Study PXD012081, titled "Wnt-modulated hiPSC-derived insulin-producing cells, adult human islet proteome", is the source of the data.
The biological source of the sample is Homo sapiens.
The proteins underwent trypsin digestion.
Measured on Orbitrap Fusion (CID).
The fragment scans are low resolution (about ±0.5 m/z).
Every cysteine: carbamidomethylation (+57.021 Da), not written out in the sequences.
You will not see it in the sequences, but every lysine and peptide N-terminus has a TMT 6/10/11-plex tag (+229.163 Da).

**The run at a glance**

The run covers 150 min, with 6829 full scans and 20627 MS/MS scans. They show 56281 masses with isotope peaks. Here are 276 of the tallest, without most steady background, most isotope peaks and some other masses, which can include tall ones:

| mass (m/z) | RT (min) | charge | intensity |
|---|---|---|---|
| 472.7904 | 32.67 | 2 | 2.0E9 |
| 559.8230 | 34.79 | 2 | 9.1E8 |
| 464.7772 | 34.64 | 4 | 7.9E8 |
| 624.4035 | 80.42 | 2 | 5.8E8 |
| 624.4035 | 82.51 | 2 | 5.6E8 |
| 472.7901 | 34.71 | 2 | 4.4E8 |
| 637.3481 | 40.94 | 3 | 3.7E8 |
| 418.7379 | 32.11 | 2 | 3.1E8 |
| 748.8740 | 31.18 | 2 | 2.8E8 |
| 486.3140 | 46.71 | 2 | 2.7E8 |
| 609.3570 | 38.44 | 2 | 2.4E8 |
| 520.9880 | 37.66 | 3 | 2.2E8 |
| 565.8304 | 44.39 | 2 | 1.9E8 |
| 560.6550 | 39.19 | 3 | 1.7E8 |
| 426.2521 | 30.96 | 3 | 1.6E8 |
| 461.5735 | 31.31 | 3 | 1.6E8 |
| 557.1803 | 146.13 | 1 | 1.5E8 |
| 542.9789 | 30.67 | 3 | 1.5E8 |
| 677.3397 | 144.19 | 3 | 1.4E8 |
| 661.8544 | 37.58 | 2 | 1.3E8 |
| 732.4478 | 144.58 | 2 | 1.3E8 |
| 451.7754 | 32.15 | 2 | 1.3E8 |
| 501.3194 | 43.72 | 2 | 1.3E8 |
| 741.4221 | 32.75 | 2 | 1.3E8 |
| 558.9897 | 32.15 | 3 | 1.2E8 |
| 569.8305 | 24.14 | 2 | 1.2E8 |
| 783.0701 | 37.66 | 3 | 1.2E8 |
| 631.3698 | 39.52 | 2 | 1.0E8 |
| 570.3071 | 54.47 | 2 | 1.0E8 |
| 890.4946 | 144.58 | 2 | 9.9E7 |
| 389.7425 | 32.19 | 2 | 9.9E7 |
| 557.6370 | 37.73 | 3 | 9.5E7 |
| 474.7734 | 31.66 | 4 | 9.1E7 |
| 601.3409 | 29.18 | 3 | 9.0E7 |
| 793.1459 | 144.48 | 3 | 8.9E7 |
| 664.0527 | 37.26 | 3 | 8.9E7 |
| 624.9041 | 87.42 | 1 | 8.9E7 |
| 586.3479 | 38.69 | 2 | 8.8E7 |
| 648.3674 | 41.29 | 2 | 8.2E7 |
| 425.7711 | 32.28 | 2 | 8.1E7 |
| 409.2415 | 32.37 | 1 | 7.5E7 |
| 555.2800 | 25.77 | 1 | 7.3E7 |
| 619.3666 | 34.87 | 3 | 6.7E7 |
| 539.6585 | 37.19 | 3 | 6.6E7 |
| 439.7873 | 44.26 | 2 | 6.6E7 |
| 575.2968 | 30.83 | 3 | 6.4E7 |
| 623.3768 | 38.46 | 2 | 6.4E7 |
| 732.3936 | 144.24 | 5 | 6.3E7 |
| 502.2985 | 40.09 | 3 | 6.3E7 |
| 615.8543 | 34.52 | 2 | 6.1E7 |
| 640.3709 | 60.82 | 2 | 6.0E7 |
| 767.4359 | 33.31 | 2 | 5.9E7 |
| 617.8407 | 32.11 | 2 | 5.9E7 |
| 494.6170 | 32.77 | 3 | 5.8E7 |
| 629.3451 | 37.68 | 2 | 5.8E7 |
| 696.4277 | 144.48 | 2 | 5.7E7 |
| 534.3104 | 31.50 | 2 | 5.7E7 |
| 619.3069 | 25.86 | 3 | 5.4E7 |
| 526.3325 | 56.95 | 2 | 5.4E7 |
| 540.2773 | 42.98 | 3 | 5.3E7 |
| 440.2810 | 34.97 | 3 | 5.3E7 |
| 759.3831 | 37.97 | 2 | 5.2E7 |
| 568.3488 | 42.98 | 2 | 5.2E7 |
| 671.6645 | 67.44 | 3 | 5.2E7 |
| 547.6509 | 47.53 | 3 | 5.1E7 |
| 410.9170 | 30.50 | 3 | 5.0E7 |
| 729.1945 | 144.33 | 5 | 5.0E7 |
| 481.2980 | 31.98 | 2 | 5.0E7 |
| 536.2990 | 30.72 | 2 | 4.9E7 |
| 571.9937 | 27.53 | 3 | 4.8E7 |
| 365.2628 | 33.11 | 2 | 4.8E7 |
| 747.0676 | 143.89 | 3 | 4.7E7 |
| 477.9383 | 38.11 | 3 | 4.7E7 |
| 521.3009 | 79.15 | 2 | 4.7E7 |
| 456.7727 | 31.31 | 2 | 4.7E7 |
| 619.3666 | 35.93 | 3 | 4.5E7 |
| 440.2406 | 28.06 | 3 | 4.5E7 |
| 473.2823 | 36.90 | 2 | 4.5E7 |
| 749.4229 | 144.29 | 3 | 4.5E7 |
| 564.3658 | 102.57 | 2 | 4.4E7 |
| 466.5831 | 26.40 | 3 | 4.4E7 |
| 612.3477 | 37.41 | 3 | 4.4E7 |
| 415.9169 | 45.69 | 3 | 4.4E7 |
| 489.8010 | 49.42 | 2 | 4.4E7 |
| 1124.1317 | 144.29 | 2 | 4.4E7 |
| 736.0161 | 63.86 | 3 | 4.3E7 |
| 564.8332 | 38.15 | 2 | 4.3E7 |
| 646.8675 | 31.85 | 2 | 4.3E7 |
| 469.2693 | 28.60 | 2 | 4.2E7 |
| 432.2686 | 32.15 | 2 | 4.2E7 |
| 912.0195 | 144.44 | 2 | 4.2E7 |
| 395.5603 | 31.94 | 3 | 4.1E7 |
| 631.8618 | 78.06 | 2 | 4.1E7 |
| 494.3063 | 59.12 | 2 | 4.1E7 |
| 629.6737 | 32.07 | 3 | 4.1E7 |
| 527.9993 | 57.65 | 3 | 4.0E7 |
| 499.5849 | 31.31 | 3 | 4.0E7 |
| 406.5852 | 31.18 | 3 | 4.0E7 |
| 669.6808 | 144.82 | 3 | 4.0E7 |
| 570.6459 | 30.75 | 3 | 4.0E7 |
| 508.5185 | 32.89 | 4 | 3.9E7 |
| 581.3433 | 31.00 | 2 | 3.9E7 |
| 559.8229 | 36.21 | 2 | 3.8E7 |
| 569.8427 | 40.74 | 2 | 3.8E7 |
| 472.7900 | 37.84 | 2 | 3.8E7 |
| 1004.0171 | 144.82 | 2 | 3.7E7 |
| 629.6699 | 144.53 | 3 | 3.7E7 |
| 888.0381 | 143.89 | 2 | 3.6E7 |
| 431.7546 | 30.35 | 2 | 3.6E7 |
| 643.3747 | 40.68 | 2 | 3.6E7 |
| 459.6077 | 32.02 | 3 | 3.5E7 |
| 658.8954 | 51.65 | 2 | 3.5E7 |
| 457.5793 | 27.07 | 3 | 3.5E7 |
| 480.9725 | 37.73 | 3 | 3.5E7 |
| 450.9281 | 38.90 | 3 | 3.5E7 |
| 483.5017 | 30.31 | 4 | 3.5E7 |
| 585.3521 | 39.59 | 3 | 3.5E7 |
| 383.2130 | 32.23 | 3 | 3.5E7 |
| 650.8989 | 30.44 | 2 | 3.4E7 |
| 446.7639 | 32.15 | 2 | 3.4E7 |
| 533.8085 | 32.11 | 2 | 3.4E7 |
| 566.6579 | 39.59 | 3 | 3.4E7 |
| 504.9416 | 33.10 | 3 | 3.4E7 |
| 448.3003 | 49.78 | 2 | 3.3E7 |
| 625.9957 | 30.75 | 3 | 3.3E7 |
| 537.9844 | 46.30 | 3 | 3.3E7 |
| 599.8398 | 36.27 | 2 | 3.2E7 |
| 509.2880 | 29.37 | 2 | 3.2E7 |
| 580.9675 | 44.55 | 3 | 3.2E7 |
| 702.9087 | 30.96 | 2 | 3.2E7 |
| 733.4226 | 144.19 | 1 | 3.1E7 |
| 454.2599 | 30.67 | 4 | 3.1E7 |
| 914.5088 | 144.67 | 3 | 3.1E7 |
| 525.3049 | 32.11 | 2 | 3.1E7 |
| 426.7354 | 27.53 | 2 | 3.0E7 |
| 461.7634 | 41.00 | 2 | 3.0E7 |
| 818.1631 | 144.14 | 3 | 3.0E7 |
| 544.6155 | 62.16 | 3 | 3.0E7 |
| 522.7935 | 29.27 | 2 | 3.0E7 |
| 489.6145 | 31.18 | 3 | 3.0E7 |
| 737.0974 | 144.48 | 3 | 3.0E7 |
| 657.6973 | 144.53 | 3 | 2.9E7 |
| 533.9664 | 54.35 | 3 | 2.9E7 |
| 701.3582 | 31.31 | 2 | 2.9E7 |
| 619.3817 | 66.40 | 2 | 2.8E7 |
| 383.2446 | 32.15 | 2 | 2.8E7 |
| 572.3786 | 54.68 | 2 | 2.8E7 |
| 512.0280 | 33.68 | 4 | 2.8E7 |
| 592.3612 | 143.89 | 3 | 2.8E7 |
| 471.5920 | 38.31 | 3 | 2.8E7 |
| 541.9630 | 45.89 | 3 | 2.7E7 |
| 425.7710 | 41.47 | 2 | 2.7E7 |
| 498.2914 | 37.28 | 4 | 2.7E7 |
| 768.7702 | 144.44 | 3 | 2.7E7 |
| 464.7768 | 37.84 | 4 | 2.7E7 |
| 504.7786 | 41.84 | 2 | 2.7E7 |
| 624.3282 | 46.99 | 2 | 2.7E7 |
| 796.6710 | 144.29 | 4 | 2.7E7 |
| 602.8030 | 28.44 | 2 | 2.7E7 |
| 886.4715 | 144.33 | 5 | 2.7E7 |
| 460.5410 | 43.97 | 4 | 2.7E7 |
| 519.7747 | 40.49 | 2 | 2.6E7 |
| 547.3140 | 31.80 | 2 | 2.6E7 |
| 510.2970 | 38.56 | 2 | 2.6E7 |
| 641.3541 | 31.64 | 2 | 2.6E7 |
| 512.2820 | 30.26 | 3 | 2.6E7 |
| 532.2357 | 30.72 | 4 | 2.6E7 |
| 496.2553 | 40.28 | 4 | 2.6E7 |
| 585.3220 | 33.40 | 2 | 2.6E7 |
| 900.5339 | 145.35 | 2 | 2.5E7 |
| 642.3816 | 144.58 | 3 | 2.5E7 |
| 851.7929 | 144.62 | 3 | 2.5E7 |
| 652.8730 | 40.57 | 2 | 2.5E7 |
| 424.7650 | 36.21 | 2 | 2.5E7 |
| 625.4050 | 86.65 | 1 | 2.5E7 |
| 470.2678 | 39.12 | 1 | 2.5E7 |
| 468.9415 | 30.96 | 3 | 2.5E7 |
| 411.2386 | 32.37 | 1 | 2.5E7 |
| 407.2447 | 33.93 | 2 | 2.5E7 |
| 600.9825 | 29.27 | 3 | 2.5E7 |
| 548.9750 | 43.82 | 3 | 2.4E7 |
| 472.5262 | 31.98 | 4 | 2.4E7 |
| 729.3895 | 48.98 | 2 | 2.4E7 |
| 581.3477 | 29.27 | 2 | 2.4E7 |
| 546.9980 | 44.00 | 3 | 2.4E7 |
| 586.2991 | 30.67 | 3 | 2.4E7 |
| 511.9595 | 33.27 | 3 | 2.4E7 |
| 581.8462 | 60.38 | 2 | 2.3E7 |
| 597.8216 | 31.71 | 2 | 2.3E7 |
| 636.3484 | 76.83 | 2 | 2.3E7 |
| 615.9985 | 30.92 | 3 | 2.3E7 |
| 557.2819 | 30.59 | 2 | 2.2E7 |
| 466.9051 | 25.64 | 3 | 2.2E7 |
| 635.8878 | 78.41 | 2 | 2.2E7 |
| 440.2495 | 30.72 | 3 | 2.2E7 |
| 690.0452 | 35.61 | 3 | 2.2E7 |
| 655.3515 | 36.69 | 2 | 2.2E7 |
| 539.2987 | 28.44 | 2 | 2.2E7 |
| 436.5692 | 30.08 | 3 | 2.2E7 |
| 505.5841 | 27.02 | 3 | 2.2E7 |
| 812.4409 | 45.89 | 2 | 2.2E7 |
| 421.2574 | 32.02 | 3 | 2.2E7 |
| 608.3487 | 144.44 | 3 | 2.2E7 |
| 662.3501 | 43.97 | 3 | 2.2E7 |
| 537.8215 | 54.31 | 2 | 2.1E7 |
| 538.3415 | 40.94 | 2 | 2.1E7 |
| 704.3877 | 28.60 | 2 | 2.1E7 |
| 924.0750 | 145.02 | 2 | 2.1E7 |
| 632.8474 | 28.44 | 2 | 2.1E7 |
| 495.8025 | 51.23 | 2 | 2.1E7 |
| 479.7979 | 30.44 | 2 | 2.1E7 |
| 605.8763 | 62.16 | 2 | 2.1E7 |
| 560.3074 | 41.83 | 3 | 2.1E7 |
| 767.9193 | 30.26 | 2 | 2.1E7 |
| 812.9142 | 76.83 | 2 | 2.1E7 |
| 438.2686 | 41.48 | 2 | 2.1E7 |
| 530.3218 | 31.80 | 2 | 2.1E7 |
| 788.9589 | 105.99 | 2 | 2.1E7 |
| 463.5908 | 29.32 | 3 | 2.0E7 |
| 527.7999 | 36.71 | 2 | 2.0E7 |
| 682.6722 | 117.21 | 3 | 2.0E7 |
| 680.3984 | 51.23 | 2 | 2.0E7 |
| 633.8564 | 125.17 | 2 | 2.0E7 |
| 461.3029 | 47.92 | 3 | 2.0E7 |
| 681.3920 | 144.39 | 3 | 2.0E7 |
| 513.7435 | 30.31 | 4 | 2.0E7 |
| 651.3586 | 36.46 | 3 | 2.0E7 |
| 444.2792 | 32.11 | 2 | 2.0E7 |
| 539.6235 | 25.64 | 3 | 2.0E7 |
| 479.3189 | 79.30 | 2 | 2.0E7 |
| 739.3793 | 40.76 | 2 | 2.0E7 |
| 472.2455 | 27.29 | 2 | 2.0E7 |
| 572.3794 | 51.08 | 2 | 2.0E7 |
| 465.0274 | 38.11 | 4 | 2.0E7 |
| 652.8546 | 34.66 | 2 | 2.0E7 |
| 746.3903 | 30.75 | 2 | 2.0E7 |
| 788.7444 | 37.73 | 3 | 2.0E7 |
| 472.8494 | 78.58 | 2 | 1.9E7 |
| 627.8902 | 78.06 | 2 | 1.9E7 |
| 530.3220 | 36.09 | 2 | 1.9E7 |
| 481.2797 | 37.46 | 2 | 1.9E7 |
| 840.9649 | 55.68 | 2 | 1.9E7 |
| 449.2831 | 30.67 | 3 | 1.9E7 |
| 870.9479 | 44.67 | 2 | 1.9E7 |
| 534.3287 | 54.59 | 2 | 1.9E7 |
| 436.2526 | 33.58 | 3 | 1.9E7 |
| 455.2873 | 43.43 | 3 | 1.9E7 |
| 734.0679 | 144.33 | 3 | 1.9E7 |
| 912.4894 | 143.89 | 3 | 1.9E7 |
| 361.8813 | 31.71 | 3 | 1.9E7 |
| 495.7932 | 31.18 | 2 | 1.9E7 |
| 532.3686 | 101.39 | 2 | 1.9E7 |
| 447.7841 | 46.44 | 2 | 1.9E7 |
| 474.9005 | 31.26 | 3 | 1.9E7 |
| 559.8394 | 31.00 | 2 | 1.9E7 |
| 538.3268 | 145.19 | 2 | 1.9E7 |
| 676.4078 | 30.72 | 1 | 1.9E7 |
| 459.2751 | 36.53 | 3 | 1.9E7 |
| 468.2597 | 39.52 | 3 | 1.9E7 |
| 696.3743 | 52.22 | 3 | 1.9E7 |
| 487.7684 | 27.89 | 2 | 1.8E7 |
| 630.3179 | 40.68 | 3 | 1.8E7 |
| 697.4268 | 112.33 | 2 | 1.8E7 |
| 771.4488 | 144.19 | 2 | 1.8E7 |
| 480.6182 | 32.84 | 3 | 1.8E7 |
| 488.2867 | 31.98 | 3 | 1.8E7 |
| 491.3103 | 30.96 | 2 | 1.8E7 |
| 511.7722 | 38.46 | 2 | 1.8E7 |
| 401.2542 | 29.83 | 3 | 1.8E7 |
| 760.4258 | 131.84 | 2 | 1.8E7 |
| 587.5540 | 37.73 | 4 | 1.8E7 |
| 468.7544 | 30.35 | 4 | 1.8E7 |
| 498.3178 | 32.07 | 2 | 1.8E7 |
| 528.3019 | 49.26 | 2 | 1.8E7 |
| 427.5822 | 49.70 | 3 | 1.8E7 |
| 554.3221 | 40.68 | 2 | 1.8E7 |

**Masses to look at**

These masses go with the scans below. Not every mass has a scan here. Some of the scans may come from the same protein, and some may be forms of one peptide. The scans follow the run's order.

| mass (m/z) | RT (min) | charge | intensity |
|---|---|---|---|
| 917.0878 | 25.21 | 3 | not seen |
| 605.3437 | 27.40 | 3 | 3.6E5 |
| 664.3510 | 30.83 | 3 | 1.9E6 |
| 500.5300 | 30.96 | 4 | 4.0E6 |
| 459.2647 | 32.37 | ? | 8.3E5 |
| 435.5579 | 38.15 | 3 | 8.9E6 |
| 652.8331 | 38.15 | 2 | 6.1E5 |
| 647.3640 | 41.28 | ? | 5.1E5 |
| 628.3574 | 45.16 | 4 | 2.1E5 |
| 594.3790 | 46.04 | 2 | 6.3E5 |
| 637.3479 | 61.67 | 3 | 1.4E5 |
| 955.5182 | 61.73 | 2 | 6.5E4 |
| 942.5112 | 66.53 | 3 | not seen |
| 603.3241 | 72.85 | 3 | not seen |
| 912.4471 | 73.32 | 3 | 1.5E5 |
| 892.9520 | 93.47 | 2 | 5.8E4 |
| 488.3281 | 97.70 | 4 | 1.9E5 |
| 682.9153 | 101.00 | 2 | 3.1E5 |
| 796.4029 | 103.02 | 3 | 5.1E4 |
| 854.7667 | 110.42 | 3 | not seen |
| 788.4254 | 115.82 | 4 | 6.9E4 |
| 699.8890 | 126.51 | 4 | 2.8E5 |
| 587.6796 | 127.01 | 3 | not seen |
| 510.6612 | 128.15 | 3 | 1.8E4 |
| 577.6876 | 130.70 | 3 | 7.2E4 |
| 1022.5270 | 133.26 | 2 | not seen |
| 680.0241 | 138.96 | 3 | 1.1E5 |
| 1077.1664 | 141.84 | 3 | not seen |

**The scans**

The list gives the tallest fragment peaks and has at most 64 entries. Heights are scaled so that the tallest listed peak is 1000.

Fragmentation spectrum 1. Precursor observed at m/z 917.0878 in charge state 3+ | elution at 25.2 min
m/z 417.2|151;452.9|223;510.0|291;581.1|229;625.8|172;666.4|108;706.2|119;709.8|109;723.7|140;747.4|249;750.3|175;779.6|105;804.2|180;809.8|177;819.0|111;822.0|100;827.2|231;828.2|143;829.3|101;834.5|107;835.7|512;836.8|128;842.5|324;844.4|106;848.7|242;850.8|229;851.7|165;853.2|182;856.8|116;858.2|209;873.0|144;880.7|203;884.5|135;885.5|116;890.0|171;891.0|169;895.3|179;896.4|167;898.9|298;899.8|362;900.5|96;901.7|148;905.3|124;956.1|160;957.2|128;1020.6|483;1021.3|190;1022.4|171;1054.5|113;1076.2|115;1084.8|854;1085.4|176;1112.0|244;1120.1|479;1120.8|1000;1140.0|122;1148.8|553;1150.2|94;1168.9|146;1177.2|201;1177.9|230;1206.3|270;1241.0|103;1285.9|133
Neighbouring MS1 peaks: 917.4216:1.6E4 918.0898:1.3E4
Sequences that fit:
1. IGPQHAATNATHAGNQGGQQAGGGCC: 99%
Protein: Ras-related protein Rab-2A (RAB2A, P61019)
Assignments:
| m/z | ion |
|---|---|
| 417.2 | b6++ |
| 452.9 | b7++ or y4+ |
| 510.0 | y5+ |
| 581.1 | y6+ |
| 750.3 | b13++ |
| 835.7 | b15++ |
| 873.0 | y18++ |
| 899.8 | b16++ |
| 1084.8 | b20++ |
| 1120.8 | b21++ |
| 1148.8 | b22++ |
| 1177.9 | b23++ |
| 1206.3 | b24++ |

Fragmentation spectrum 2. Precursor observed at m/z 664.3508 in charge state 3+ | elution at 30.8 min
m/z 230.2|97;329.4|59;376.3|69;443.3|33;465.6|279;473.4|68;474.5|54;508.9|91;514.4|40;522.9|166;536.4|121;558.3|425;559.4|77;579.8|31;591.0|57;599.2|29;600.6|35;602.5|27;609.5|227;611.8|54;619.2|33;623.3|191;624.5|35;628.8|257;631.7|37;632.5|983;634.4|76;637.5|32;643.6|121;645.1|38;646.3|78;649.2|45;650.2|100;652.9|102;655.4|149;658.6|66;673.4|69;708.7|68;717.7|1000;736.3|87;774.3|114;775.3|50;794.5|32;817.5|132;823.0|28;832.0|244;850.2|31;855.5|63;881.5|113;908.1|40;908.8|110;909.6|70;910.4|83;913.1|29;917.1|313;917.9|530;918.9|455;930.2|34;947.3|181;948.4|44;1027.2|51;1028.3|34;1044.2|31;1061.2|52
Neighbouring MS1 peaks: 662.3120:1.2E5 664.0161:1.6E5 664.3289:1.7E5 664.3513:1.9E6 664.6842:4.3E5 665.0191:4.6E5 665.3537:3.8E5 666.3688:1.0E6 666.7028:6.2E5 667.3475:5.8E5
Sequences that fit:
1. VNDSERNPNLSCK: 99%
Protein: Zinc finger TRAF-type-containing protein 1 (ZFTRAF1, P0DTL6)
Assignments:
| m/z | ion |
|---|---|
| 329.4 | b1+ |
| 376.3 | y1+ |
| 443.3 | b2+ |
| 522.9 | b7++ |
| 536.4 | y2+ |
| 558.3 | b3+ |
| 559.4 | b3+ 13C |
| 609.5 | y8++ |
| 623.3 | y3+ |
| 624.5 | y3+ 13C |
| 628.8 | b9++ |
| 717.7 | y10++ |
| 736.3 | y4+ |
| 774.3 | b5+ |
| 775.3 | b5+ 13C |
| 832.0 | y12++ |

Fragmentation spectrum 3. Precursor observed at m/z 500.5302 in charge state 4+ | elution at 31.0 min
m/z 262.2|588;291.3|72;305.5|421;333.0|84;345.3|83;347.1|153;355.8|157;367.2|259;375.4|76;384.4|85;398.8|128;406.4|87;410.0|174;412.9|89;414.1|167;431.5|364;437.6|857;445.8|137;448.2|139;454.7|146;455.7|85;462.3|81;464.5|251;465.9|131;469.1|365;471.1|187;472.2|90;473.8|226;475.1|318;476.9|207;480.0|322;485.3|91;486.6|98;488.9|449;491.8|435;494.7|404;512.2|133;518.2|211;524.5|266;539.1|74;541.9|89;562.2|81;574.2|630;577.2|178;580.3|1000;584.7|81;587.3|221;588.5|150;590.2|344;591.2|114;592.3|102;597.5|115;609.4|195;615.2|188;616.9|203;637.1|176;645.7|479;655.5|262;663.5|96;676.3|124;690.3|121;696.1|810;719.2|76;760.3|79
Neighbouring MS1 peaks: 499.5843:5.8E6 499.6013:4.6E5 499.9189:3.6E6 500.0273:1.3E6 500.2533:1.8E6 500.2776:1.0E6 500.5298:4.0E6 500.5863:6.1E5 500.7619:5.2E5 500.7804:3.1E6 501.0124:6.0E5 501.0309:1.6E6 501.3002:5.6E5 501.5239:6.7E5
Sequences that fit:
1. HLETGGQKIEADSR: 99%
Protein: Golgi-specific brefeldin A-resistance guanine nucleotide exchange factor 1 (GBF1, Q92538)
Assignments:
| m/z | ion |
|---|---|
| 262.2 | y2+ |
| 305.5 | b3++ |
| 355.8 | b4++ |
| 367.2 | b1+ |
| 384.4 | b5++ |
| 412.9 | b6++ |
| 437.6 | b8+++ |
| 448.2 | y4+ |
| 462.3 | b2-H2O+ |
| 475.1 | b9+++ |
| 476.9 | b7++ |
| 524.5 | y7++ |
| 539.1 | y13-H2O+++ |
| 577.2 | y5+ |
| 580.3 | b12+++ |
| 609.4 | b3+ |
| 616.9 | y9++ |
| 645.7 | y10++ |
| 655.5 | b8++ |
| 690.3 | y6+ |
| 696.1 | y11++ |
| 760.3 | y12++ |

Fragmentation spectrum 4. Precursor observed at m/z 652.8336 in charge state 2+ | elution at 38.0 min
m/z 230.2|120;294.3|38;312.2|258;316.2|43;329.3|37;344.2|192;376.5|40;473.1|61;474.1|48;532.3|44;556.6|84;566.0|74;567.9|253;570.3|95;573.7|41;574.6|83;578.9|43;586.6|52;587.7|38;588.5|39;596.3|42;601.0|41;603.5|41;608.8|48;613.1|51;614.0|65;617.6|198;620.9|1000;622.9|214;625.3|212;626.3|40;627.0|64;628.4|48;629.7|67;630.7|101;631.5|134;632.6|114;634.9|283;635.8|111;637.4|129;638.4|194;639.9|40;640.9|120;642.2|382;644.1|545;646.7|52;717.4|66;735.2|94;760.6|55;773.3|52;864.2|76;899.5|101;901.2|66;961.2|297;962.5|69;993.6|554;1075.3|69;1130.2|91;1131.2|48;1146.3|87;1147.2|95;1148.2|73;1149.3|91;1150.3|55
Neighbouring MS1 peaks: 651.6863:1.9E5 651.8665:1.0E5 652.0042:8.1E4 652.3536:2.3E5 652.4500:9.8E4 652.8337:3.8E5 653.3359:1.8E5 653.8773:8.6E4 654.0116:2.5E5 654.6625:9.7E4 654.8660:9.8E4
Sequences that fit:
1. NPEFFEHR: 95%
Protein: Bifunctional 3'-phosphoadenosine 5'-phosphosulfate synthase 1 (PAPSS1, O43252)
Assignments:
| m/z | ion |
|---|---|
| 294.3 | y2-H2O+ |
| 312.2 | y2+ |
| 316.2 | a1+ |
| 344.2 | b1+ |
| 570.3 | b3+ |
| 644.1 | parent-H2O++ |
| 735.2 | y5+ |
| 993.6 | b6+ |

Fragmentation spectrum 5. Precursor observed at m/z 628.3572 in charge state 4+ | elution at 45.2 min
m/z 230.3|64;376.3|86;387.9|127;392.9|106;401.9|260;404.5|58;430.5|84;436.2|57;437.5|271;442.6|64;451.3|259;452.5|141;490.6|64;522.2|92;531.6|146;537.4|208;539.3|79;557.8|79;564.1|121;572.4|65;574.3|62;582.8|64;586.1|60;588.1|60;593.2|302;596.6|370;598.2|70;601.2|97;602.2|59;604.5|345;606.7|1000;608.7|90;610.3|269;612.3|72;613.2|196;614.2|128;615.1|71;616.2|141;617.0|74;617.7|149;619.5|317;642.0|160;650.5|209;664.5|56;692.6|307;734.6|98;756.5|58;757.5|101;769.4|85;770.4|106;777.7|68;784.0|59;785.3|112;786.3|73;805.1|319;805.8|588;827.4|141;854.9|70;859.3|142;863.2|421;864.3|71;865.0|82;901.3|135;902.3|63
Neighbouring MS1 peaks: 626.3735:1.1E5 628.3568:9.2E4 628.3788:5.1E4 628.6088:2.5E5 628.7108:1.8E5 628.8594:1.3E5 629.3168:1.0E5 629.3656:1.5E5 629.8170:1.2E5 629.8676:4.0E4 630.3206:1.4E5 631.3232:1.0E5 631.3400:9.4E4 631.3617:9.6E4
Sequences that fit:
1. RNTNSVPETAPAAIPETKR: 99%
Protein: Double-stranded RNA-specific adenosine deaminase (ADAR, P55265)
Assignments:
| m/z | ion |
|---|---|
| 401.9 | b5++ |
| 430.5 | y5++ |
| 451.3 | b6++ |
| 537.4 | y13+++ |
| 601.2 | b3+ |
| 606.7 | y9++ |
| 642.0 | y10++ |
| 650.5 | b10++ |
| 692.6 | y11++ |
| 734.6 | b12++ |
| 805.8 | y13++ |
| 854.9 | y14++ |
| 859.3 | y5+ |

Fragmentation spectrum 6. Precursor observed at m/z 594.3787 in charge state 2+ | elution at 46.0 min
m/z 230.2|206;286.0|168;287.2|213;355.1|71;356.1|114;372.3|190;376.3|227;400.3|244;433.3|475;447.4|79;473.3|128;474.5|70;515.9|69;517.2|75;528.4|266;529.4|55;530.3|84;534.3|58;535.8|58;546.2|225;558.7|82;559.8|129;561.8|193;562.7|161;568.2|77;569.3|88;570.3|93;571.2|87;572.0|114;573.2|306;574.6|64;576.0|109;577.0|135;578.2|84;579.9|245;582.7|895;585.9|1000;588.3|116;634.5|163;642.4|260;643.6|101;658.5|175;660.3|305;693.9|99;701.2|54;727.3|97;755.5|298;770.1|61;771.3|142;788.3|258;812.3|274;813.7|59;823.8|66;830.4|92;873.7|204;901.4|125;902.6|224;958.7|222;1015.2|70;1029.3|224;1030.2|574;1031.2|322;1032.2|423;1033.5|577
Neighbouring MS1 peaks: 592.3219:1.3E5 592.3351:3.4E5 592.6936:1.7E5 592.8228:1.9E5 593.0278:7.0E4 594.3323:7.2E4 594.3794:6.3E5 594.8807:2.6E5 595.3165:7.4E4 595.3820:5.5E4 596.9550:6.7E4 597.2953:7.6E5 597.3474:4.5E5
Sequences that fit:
1. GIQNLGK: 99%
Protein: Sacsin (SACS, Q9NZJ4)
Assignments:
| m/z | ion |
|---|---|
| 287.2 | b1+ |
| 372.3 | a2+ |
| 376.3 | y1+ |
| 400.3 | b2+ |
| 433.3 | y2+ |
| 528.4 | b3+ |
| 642.4 | b4+ |
| 643.6 | b4+ 13C |
| 660.3 | y4+ |
| 755.5 | b5+ |

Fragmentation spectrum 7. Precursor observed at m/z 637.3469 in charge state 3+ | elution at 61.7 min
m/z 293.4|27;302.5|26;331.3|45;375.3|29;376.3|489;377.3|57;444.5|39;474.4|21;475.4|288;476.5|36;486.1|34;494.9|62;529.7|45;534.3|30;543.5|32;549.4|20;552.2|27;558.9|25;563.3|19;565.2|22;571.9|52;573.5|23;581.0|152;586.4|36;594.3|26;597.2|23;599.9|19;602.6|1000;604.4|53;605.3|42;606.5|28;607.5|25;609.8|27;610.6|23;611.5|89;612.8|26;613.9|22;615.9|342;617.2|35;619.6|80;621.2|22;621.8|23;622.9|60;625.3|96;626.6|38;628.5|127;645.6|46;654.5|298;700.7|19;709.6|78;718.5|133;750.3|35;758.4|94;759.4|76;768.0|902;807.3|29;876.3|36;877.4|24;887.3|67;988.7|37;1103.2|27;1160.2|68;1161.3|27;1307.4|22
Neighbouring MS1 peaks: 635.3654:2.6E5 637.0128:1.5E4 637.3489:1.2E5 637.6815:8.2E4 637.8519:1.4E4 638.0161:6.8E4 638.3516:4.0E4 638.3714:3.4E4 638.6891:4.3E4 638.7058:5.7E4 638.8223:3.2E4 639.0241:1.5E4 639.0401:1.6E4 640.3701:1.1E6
Sequences that fit:
1. TPTTQETDGFQVK: 99%
Protein: SWI/SNF-related matrix-associated actin-dependent regulator of chromatin subfamily D member 3 (SMARCD3, Q6STE5)
Assignments:
| m/z | ion |
|---|---|
| 331.3 | b1+ |
| 376.3 | y1+ |
| 377.3 | y1+ 13C |
| 444.5 | b6++ |
| 475.4 | y2+ |
| 476.5 | y2+ 13C |
| 494.9 | b7++ |
| 581.0 | b9++ |
| 586.4 | y3-NH3+ |
| 654.5 | b10++ |
| 718.5 | b11++ |
| 758.4 | b5+ |
| 768.0 | b12++ |
| 988.7 | b7+ |

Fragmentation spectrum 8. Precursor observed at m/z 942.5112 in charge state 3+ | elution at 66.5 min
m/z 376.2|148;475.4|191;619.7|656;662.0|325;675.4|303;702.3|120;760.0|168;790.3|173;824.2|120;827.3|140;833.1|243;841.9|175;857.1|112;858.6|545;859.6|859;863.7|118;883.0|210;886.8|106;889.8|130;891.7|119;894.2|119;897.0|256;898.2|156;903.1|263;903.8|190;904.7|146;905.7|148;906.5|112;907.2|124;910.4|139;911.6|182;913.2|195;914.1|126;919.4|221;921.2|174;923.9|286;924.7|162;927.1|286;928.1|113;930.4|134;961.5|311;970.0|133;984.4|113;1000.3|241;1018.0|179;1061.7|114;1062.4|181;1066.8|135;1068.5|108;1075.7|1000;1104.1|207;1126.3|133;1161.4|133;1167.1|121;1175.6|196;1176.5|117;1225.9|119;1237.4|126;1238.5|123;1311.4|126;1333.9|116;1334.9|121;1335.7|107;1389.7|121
Sequences that fit:
1. RGAGMP[+15.9949]GQHGQITQQELDTVVK as its M+1 isotope: 90%
2. RGAGM[+15.9949]PGQHGQITQQELDTVVK as its M+1 isotope: 5%
Too few site-determining ions to place the modification firmly.
Protein: Protein ERGIC-53 (LMAN1, P49257)
Assignments (first sequence):
| m/z | ion |
|---|---|
| 376.2 | y1+ |
| 475.4 | y2+ |
| 662.0 | b11++ |
| 675.4 | y4+ |
| 702.3 | b5+ |
| 760.0 | b13-H2O++ |
| 790.3 | y5+ |
| 833.1 | b14++ |
| 897.0 | b15++ |
| 913.2 | y14++ |
| 961.5 | b16++ |
| 1000.3 | b8+ |
| 1018.0 | b17++ |
| 1062.4 | y17++ |
| 1075.7 | b18++ |
| 1126.3 | b19++ |
| 1175.6 | b20++ |
| 1389.7 | y10+ |

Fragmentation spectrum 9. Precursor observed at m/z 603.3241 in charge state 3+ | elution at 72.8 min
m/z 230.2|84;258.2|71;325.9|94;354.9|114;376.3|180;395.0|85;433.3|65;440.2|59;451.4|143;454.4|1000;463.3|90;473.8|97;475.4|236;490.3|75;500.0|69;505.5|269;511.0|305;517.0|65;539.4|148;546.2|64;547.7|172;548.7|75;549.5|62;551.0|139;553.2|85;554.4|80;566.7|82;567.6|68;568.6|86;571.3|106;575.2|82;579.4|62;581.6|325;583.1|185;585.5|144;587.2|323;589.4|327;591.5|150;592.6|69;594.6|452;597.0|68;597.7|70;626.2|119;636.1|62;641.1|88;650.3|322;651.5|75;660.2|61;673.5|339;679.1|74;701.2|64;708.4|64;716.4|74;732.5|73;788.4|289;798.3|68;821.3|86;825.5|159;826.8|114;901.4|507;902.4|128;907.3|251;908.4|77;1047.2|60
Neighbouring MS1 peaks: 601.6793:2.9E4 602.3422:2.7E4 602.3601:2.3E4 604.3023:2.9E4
Sequences that fit:
1. TQTVELPCPPPSPR: 70%
2. something else: 30%
Protein: Kelch domain-containing protein 4 (KLHDC4, Q8TBB5), if the peptide is right
Assignments:
| m/z | ion |
|---|---|
| 325.9 | y6++ |
| 454.4 | y8++ |
| 500.0 | b7++ |
| 511.0 | y9++ |
| 553.2 | y5+ |
| 575.2 | y10++ |
| 650.3 | y6+ |
| 651.5 | y6+ 13C |
| 716.4 | b11-H2O++ |
| 788.4 | b5+ |
| 901.4 | b6+ |
| 902.4 | b6+ 13C |
| 907.3 | y8+ |
| 908.4 | y8+ 13C |

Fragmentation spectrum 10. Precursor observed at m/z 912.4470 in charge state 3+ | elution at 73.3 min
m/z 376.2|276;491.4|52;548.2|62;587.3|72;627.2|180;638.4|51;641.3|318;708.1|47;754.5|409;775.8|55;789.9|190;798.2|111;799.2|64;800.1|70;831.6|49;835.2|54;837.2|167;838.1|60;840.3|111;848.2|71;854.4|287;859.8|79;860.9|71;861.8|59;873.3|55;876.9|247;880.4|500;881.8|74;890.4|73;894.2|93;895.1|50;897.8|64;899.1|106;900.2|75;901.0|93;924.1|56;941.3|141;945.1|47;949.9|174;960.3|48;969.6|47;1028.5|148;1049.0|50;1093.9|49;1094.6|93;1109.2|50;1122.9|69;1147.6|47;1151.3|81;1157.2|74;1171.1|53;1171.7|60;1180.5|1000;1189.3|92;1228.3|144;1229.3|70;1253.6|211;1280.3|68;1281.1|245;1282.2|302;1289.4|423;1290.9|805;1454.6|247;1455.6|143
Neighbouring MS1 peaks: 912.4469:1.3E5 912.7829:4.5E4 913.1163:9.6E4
Sequences that fit:
1. GFNCESKPEAEETCFDK: 99%
Protein: Fibronectin (FN1, P02751)
Assignments:
| m/z | ion |
|---|---|
| 376.2 | y1+ |
| 491.4 | y2+ |
| 548.2 | b3+ |
| 638.4 | y3+ |
| 641.3 | b7++ |
| 708.1 | b4+ |
| 754.5 | b9++ |
| 789.9 | b10++ |
| 798.2 | y4+ |
| 799.2 | y4+ 13C |
| 837.2 | b5+ |
| 838.1 | b5+ 13C |
| 854.4 | b11++ |
| 899.1 | y5+ |
| 900.2 | y5+ 13C |
| 924.1 | b6+ |
| 941.3 | y12-NH3++ or y12-H2O++ |
| 949.9 | y12++ |
| 969.6 | b13++ |
| 1028.5 | y6+ |
| 1094.6 | y14++ |
| 1122.9 | b15++ |
| 1151.3 | y15++ |
| 1180.5 | b16++ |
| 1228.3 | y8+ |
| 1229.3 | y8+ 13C |
| 1253.6 | a7+ |
| 1454.6 | y10+ |
| 1455.6 | y10+ 13C |

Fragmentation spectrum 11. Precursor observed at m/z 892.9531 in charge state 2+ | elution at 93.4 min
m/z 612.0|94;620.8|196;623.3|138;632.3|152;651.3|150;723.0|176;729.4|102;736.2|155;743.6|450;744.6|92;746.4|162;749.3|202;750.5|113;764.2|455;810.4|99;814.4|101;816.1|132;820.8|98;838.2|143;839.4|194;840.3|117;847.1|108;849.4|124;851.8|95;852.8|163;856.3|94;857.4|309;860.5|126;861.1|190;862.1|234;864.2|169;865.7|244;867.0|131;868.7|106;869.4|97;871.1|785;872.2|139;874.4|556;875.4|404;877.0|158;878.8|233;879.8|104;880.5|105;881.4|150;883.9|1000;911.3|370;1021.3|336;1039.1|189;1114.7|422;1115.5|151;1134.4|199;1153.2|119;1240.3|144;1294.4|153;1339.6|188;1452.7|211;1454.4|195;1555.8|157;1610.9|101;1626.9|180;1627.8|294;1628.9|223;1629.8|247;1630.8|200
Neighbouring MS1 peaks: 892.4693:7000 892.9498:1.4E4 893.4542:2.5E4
Sequences that fit:
1. TCCLFQNSVIASR: 99%
Protein: BLOC-2 complex member HPS5 (HPS5, Q9UPZ3)
Assignments:
| m/z | ion |
|---|---|
| 623.3 | a3+ |
| 632.3 | y6+ |
| 651.3 | b3+ |
| 736.2 | a4+ |
| 764.2 | b4+ |
| 856.3 | y8-H2O+ |
| 874.4 | y8+ |
| 883.9 | parent-H2O++ |
| 911.3 | b5+ |
| 1021.3 | y9+ |
| 1134.4 | y10+ |
| 1240.3 | b8+ |
| 1294.4 | y11+ |
| 1339.6 | b9+ |
| 1452.7 | b10+ |
| 1454.4 | y12+ |

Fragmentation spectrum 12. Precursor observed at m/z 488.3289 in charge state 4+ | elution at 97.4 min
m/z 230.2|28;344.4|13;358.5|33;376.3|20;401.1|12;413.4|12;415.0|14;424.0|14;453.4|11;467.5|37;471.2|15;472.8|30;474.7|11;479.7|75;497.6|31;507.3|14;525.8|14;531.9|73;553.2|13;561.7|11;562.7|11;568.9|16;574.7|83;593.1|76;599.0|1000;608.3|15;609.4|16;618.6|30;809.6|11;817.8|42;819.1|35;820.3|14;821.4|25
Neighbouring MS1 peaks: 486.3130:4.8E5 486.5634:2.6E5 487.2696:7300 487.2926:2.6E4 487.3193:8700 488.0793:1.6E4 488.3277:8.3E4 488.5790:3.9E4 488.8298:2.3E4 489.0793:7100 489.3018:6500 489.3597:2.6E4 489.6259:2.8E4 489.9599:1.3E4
Sequences that fit:
1. QKLEFLKK: 90%
Protein: Transmembrane 9 superfamily member 2 (TM9SF2, Q99805)
Assignments:
| m/z | ion |
|---|---|
| 376.3 | y1+ |
| 497.6 | y4++ |
| 531.9 | y7+++ |
| 618.6 | y6++ |

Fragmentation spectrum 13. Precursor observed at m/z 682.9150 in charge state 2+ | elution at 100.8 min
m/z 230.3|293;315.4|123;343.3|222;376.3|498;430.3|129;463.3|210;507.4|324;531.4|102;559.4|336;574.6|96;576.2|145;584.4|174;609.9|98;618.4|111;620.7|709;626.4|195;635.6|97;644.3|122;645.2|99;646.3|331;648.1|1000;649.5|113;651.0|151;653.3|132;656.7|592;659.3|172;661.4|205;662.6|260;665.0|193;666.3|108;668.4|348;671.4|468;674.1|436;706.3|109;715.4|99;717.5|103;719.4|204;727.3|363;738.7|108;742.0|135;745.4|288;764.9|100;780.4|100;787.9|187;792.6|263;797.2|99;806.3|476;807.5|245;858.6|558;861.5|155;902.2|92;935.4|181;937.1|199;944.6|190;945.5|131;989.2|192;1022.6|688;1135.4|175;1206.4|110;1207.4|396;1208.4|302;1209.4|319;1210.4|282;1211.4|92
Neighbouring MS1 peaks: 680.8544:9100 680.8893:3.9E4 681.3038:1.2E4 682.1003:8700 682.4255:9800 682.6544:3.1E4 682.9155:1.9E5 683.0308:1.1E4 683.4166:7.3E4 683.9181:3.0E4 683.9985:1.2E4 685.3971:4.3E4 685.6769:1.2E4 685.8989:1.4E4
Sequences that fit:
1. LSESVLMK: 99%
Protein: Serine/threonine-protein kinase BRSK2 (BRSK2, Q8IWQ3) (or a close relative)
Assignments:
| m/z | ion |
|---|---|
| 315.4 | a1+ |
| 343.3 | b1+ |
| 376.3 | y1+ |
| 430.3 | b2+ |
| 507.4 | y2+ |
| 531.4 | a3+ |
| 559.4 | b3+ |
| 620.7 | y3+ |
| 646.3 | b4+ |
| 674.1 | parent-H2O++ |
| 719.4 | y4+ |
| 745.4 | b5+ |
| 806.3 | y5+ |
| 858.6 | b6+ |
| 935.4 | y6+ |
| 1022.6 | y7+ |

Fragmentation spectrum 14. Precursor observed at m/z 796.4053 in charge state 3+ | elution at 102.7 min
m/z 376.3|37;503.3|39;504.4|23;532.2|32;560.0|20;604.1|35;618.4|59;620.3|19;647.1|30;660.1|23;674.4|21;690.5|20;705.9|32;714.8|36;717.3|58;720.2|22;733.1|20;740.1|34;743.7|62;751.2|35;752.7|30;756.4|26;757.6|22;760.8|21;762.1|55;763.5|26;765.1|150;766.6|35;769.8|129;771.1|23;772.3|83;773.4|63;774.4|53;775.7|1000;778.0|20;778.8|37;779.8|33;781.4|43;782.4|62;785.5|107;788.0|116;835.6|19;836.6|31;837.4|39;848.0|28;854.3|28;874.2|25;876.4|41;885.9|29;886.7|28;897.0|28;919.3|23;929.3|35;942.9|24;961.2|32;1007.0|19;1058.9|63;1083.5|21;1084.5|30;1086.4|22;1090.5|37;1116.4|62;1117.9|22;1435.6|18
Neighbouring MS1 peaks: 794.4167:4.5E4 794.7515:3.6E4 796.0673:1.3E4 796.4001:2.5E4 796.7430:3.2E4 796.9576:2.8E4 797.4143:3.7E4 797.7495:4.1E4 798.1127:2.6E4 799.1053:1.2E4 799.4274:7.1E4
Sequences that fit: no reliable match

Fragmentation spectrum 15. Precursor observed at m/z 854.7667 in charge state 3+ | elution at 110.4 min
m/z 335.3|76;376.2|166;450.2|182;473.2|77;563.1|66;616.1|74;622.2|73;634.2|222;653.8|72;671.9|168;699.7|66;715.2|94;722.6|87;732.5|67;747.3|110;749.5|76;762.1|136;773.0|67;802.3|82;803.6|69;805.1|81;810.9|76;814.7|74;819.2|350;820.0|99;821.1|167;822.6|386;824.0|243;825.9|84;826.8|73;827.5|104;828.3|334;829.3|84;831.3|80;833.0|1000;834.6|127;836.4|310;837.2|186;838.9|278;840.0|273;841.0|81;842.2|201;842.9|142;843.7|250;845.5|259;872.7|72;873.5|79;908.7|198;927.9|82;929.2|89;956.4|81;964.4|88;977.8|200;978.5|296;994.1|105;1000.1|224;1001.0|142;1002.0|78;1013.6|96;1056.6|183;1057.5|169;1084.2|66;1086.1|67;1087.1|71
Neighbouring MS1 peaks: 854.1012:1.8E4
Sequences that fit:
1. LAPQAYQNQVTNEEIAIDCR: 90%
Protein: Methylcytosine dioxygenase TET3 (TET3, O43151)
Assignments:
| m/z | ion |
|---|---|
| 335.3 | y2+ |
| 450.2 | y3+ |
| 563.1 | y4+ |
| 634.2 | y5+ |
| 671.9 | b10++ |
| 722.6 | b11++ |
| 747.3 | y6+ |
| 836.4 | y14-H2O++ |
| 845.5 | y14++ or a6+ |
| 873.5 | b6+ |
| 908.7 | b14++ |

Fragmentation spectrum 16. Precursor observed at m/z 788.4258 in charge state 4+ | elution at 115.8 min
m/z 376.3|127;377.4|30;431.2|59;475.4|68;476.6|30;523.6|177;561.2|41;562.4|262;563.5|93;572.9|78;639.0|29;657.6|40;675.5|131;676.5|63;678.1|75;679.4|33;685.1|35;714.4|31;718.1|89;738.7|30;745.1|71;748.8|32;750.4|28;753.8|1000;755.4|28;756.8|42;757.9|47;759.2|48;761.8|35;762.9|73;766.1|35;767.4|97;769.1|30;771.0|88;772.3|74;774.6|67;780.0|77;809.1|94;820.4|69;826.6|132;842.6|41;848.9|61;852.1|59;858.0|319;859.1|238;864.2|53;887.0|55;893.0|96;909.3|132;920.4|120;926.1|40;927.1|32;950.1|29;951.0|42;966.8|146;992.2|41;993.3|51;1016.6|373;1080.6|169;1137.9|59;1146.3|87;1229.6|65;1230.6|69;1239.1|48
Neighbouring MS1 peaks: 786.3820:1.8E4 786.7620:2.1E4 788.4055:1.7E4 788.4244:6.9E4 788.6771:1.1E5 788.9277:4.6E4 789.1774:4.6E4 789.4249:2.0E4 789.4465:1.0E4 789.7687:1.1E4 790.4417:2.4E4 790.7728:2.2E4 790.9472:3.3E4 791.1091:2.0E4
Sequences that fit:
1. TEIDKPSQMQ[+0.9840]VTDVQDNSISVK: 70%
2. TEIDKPSQ[+0.9840]MQVTDVQDNSISVK: 15%
3. something else: 15%
Too few site-determining ions to place the modification firmly.
Protein: Fibronectin (FN1, P02751)
Assignments (first sequence):
| m/z | ion |
|---|---|
| 376.3 | y1+ |
| 377.4 | y1+ 13C |
| 475.4 | y2+ |
| 523.6 | b5++ |
| 562.4 | y3+ |
| 563.5 | y3+ 13C |
| 675.5 | y4+ |
| 676.5 | y4+ 13C |
| 679.4 | b8++ |
| 718.1 | y11++ |
| 767.4 | y12++ |
| 909.3 | b12++ |
| 966.8 | b13++ |
| 1016.6 | b14++ |
| 1080.6 | b15++ |

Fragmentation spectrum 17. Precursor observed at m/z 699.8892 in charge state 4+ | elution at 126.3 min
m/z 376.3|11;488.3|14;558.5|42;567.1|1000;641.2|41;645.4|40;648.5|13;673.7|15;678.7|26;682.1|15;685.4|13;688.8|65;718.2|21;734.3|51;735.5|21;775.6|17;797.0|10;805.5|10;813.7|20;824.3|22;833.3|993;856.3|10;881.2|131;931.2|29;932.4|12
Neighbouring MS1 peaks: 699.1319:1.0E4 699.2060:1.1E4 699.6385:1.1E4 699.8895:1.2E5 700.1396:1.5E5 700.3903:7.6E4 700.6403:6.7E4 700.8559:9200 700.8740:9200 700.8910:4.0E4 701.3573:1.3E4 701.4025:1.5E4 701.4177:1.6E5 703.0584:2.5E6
Sequences that fit:
1. EFIDACLNKDPSFRPTAK: 90%
Protein: Serine/threonine-protein kinase 26 (STK26, Q9P289)
Assignments:
| m/z | ion |
|---|---|
| 567.1 | y8++ |
| 645.4 | y4+ |
| 688.8 | y14+++ |
| 718.2 | b14+++ |
| 734.3 | b4+ |
| 735.5 | b4+ 13C |
| 813.7 | y17+++ |
| 833.3 | b10++ |
| 881.2 | b11++ |

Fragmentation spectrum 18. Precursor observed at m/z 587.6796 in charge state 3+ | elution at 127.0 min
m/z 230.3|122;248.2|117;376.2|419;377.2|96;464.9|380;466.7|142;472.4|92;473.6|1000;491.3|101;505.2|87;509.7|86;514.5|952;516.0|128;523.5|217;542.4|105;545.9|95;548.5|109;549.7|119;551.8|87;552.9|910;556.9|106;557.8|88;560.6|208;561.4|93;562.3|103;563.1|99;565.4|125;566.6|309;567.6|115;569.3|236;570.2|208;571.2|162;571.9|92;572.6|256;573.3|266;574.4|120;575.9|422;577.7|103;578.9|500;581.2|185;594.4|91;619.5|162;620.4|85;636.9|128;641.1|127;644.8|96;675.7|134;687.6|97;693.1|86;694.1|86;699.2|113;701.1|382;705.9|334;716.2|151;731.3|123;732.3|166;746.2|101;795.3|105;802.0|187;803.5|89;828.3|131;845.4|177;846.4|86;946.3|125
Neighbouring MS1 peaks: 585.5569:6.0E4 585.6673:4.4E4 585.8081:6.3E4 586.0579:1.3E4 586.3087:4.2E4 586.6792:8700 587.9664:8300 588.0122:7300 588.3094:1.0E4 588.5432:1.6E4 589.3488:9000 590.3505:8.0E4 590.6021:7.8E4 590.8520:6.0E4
Sequences that fit:
1. LM[+15.9949]EIITVENPK: 99%
Protein: Golgi-specific brefeldin A-resistance guanine nucleotide exchange factor 1 (GBF1, Q92538)
Assignments:
| m/z | ion |
|---|---|
| 376.2 | y1+ |
| 377.2 | y1+ 13C |
| 464.9 | b6-H2O++ |
| 473.6 | b6++ |
| 514.5 | b7-H2O++ |
| 523.5 | b7++ |
| 569.3 | y3-H2O+ |
| 571.9 | y8++ |
| 578.9 | b8-H2O++ |
| 644.8 | b9++ |
| 716.2 | y4+ |
| 732.3 | b4+ |
| 845.4 | b5+ |
| 846.4 | b5+ 13C |

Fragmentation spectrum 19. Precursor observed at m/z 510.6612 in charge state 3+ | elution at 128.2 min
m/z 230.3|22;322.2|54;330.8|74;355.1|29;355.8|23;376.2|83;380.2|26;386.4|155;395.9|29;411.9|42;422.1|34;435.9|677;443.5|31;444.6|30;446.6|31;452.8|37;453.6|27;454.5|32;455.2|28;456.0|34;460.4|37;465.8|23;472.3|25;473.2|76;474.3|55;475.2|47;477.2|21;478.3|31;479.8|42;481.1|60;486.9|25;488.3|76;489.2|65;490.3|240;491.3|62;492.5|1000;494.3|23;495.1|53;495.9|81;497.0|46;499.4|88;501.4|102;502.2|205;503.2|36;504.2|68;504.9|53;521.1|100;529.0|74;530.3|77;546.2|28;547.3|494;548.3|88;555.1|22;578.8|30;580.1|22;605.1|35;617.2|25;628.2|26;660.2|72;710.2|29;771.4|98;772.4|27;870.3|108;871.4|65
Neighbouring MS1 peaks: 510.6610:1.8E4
Sequences that fit:
1. EVTIVVLGNK: 75%
2. something else: 25%
Protein: NF-kappa-B inhibitor-interacting Ras-like protein 2 (NKIRAS2, Q9NYR9), if the peptide is right
Assignments:
| m/z | ion |
|---|---|
| 376.2 | y1+ |
| 386.4 | b5++ |
| 435.9 | b6++ |
| 490.3 | y2+ |
| 491.3 | y2+ 13C |
| 492.5 | b7++ |
| 521.1 | b8++ |
| 547.3 | y3+ |
| 548.3 | y3+ 13C |
| 771.4 | b5+ |
| 772.4 | b5+ 13C |
| 870.3 | b6+ |
| 871.4 | b6+ 13C |

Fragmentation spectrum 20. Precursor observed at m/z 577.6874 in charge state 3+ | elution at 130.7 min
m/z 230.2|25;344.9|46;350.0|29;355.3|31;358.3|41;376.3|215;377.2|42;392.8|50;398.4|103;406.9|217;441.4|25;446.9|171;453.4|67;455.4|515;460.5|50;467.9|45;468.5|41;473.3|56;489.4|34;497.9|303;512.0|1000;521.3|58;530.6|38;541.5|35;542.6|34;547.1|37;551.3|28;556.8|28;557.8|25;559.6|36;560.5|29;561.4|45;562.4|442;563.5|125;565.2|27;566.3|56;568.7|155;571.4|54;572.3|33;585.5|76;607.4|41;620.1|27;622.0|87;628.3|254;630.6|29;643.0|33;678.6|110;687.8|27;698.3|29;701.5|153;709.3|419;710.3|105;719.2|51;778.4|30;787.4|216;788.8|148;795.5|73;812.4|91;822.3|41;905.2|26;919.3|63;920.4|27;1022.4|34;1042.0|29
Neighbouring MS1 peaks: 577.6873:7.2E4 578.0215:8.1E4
Sequences that fit:
1. RLAQNPLFWK: 99%
Protein: Protein Hikeshi (HIKESHI, Q53FT3)
Assignments:
| m/z | ion |
|---|---|
| 376.3 | y1+ |
| 377.2 | y1+ 13C |
| 406.9 | b5++ |
| 455.4 | b6++ |
| 512.0 | b7++ |
| 562.4 | y2+ |
| 563.5 | y2+ 13C |
| 678.6 | b9++ |
| 698.3 | b4+ |
| 709.3 | y3+ |
| 710.3 | y3+ 13C |
| 812.4 | b5+ |
| 822.3 | y4+ |
| 1022.4 | b7+ |

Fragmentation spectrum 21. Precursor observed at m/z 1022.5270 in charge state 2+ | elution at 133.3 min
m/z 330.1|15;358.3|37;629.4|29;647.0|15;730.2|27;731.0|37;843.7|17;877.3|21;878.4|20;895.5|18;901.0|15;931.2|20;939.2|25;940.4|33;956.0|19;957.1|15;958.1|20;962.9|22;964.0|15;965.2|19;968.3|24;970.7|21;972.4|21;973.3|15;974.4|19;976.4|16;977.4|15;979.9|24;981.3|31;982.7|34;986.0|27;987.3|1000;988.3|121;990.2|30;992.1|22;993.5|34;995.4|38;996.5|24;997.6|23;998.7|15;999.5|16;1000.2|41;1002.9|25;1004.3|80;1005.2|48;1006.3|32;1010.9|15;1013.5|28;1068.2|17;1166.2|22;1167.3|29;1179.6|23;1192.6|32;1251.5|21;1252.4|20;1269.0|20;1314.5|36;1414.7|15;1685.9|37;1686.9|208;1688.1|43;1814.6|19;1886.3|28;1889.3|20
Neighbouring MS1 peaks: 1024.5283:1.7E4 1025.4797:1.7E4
Sequences that fit:
1. QPSSYFVQFPQAMQR as its M+1 isotope: 45%
2. something else: 55%
Protein: Kynurenine--oxoglutarate transaminase 1 (KYAT1, Q16773), if the peptide is right
Assignments:
| m/z | ion |
|---|---|
| 358.3 | b1+ |
| 629.4 | b4+ |
| 730.2 | y6+ |
| 877.3 | y7+ |
| 1251.5 | y10+ |
| 1252.4 | y10+ 13C |
| 1685.9 | y14+ |

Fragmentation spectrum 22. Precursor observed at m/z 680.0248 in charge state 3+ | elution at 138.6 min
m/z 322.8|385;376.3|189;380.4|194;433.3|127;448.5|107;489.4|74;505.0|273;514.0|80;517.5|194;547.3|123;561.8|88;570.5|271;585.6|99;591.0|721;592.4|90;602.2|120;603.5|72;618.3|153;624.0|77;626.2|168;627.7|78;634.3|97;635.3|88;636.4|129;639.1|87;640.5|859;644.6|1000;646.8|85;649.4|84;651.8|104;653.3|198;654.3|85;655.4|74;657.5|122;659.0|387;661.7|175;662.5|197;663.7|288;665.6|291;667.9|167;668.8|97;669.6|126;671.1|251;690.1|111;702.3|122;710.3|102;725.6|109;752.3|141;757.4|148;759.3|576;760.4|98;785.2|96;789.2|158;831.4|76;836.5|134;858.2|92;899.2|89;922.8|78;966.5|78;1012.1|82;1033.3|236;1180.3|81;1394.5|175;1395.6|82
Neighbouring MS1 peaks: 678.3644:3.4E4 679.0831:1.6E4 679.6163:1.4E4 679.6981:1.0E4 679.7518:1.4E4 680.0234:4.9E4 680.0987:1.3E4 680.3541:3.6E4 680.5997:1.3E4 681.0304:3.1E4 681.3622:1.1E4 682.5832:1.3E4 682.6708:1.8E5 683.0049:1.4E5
Sequences that fit:
1. AM[+15.9949]IEVEDFVDPNGK: 99%
Protein: Golgi-specific brefeldin A-resistance guanine nucleotide exchange factor 1 (GBF1, Q92538)
Assignments:
| m/z | ion |
|---|---|
| 322.8 | y4++ |
| 376.3 | y1+ |
| 433.3 | y2+ |
| 517.5 | b7++ |
| 547.3 | y3+ |
| 591.0 | b8++ |
| 626.2 | y4-H2O+ |
| 640.5 | b9++ |
| 644.6 | y4+ |
| 690.1 | b4+ |
| 759.3 | y5+ |
| 760.4 | y5+ 13C |
| 789.2 | b5+ |
| 858.2 | y6+ |
| 1033.3 | b7+ |
| 1180.3 | b8+ |
| 1394.5 | b10+ |
| 1395.6 | b10+ 13C |

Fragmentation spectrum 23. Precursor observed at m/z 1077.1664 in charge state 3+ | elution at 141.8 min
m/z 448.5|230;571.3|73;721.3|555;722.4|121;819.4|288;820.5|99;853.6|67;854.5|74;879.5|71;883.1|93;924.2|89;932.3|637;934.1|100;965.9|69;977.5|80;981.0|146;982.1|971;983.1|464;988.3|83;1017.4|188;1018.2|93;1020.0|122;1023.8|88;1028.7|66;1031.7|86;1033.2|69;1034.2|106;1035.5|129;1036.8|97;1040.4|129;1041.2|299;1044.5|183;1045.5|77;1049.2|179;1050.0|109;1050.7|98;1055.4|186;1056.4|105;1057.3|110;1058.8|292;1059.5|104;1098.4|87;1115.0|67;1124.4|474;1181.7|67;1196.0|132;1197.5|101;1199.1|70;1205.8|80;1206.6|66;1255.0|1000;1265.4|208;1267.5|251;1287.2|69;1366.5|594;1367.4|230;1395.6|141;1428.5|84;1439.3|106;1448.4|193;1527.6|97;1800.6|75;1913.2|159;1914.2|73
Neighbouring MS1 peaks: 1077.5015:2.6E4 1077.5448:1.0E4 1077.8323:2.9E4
Sequences that fit:
1. NM[+15.9949]NTLYPDATPEELQAM[+15.9949]DNVCIICR: 99%
Protein: E3 ubiquitin-protein ligase synoviolin (SYVN1, Q86TM6)
Assignments:
| m/z | ion |
|---|---|
| 721.3 | y5+ |
| 722.4 | y5+ 13C |
| 819.4 | b5+ or y13++ |
| 932.3 | y15++ |
| 982.1 | b15++ |
| 1017.4 | b16++ |
| 1049.2 | y8+ |
| 1050.0 | y8+ 13C |
| 1124.4 | y19++ |
| 1255.0 | b20++ |
| 1265.4 | b9+ |
| 1267.5 | y10+ |
| 1366.5 | b10+ |
| 1367.4 | b10+ 13C |
| 1395.6 | y11+ |
| 1439.3 | b23-H2O++ |
| 1448.4 | b23++ |

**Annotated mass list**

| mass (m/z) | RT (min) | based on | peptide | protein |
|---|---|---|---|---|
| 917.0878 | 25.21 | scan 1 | IGPQHAATNATHAGNQGGQQAGGGCC | RAB2A |
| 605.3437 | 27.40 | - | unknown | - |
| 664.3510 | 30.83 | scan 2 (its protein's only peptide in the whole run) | VNDSERNPNLSCK | ZFTRAF1 (rests on one peptide) |
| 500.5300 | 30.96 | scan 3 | HLETGGQKIEADSR | GBF1 |
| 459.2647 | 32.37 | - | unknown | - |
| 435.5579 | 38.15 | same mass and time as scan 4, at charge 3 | NPEFFEHR | PAPSS1 |
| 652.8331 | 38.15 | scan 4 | NPEFFEHR | PAPSS1 |
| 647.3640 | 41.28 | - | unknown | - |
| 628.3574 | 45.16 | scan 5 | RNTNSVPETAPAAIPETKR | ADAR |
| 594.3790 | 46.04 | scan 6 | GIQNLGK | SACS |
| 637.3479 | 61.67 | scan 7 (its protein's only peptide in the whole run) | TPTTQETDGFQVK | SMARCD3 (rests on one peptide) |
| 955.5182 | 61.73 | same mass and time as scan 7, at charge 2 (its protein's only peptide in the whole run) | TPTTQETDGFQVK | SMARCD3 (rests on one peptide) |
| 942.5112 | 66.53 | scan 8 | RGAGMP[+15.9949]GQHGQITQQELDTVVK as its M+1 isotope (site uncertain) | LMAN1 |
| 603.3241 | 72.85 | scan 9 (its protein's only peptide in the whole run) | TQTVELPCPPPSPR (uncertain) | KLHDC4, if the peptide is right (rests on one peptide) |
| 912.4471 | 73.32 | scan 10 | GFNCESKPEAEETCFDK | FN1 |
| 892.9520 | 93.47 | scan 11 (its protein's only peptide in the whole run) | TCCLFQNSVIASR | HPS5 (rests on one peptide) |
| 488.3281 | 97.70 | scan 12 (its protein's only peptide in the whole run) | QKLEFLKK | TM9SF2 (rests on one peptide) |
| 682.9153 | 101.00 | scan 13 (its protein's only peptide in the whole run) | LSESVLMK | BRSK2 (or a close relative) (rests on one peptide) |
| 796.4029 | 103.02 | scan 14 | unknown | - |
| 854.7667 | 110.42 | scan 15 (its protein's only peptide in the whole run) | LAPQAYQNQVTNEEIAIDCR | TET3 (rests on one peptide) |
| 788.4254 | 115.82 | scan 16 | TEIDKPSQMQ[+0.9840]VTDVQDNSISVK (site uncertain) | FN1 |
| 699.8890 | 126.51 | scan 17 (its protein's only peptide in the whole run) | EFIDACLNKDPSFRPTAK | STK26 (rests on one peptide) |
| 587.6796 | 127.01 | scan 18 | LM[+15.9949]EIITVENPK | GBF1 |
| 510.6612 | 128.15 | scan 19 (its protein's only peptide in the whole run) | EVTIVVLGNK (uncertain) | NKIRAS2, if the peptide is right (rests on one peptide) |
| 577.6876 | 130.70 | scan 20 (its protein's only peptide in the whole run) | RLAQNPLFWK | HIKESHI (rests on one peptide) |
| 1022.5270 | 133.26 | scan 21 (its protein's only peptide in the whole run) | QPSSYFVQFPQAMQR as its M+1 isotope (only a guess) | KYAT1, if the peptide is right (rests on one peptide) |
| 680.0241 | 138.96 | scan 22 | AM[+15.9949]IEVEDFVDPNGK | GBF1 |
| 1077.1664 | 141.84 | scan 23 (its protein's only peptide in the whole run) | NM[+15.9949]NTLYPDATPEELQAM[+15.9949]DNVCIICR | SYVN1 (rests on one peptide) |

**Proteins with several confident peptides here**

- Scans 3, 18 and 22: 3 peptides of Golgi-specific brefeldin A-resistance guanine nucleotide exchange factor 1 (GBF1, Q92538). These scans cover residues 503-513, 1047-1060 and 1523-1536 of its 1860 residues.
- Scans 10 and 16: 2 peptides of Fibronectin (FN1, P02751). These scans cover residues 84-100 and 1631-1652 of its 2477 residues.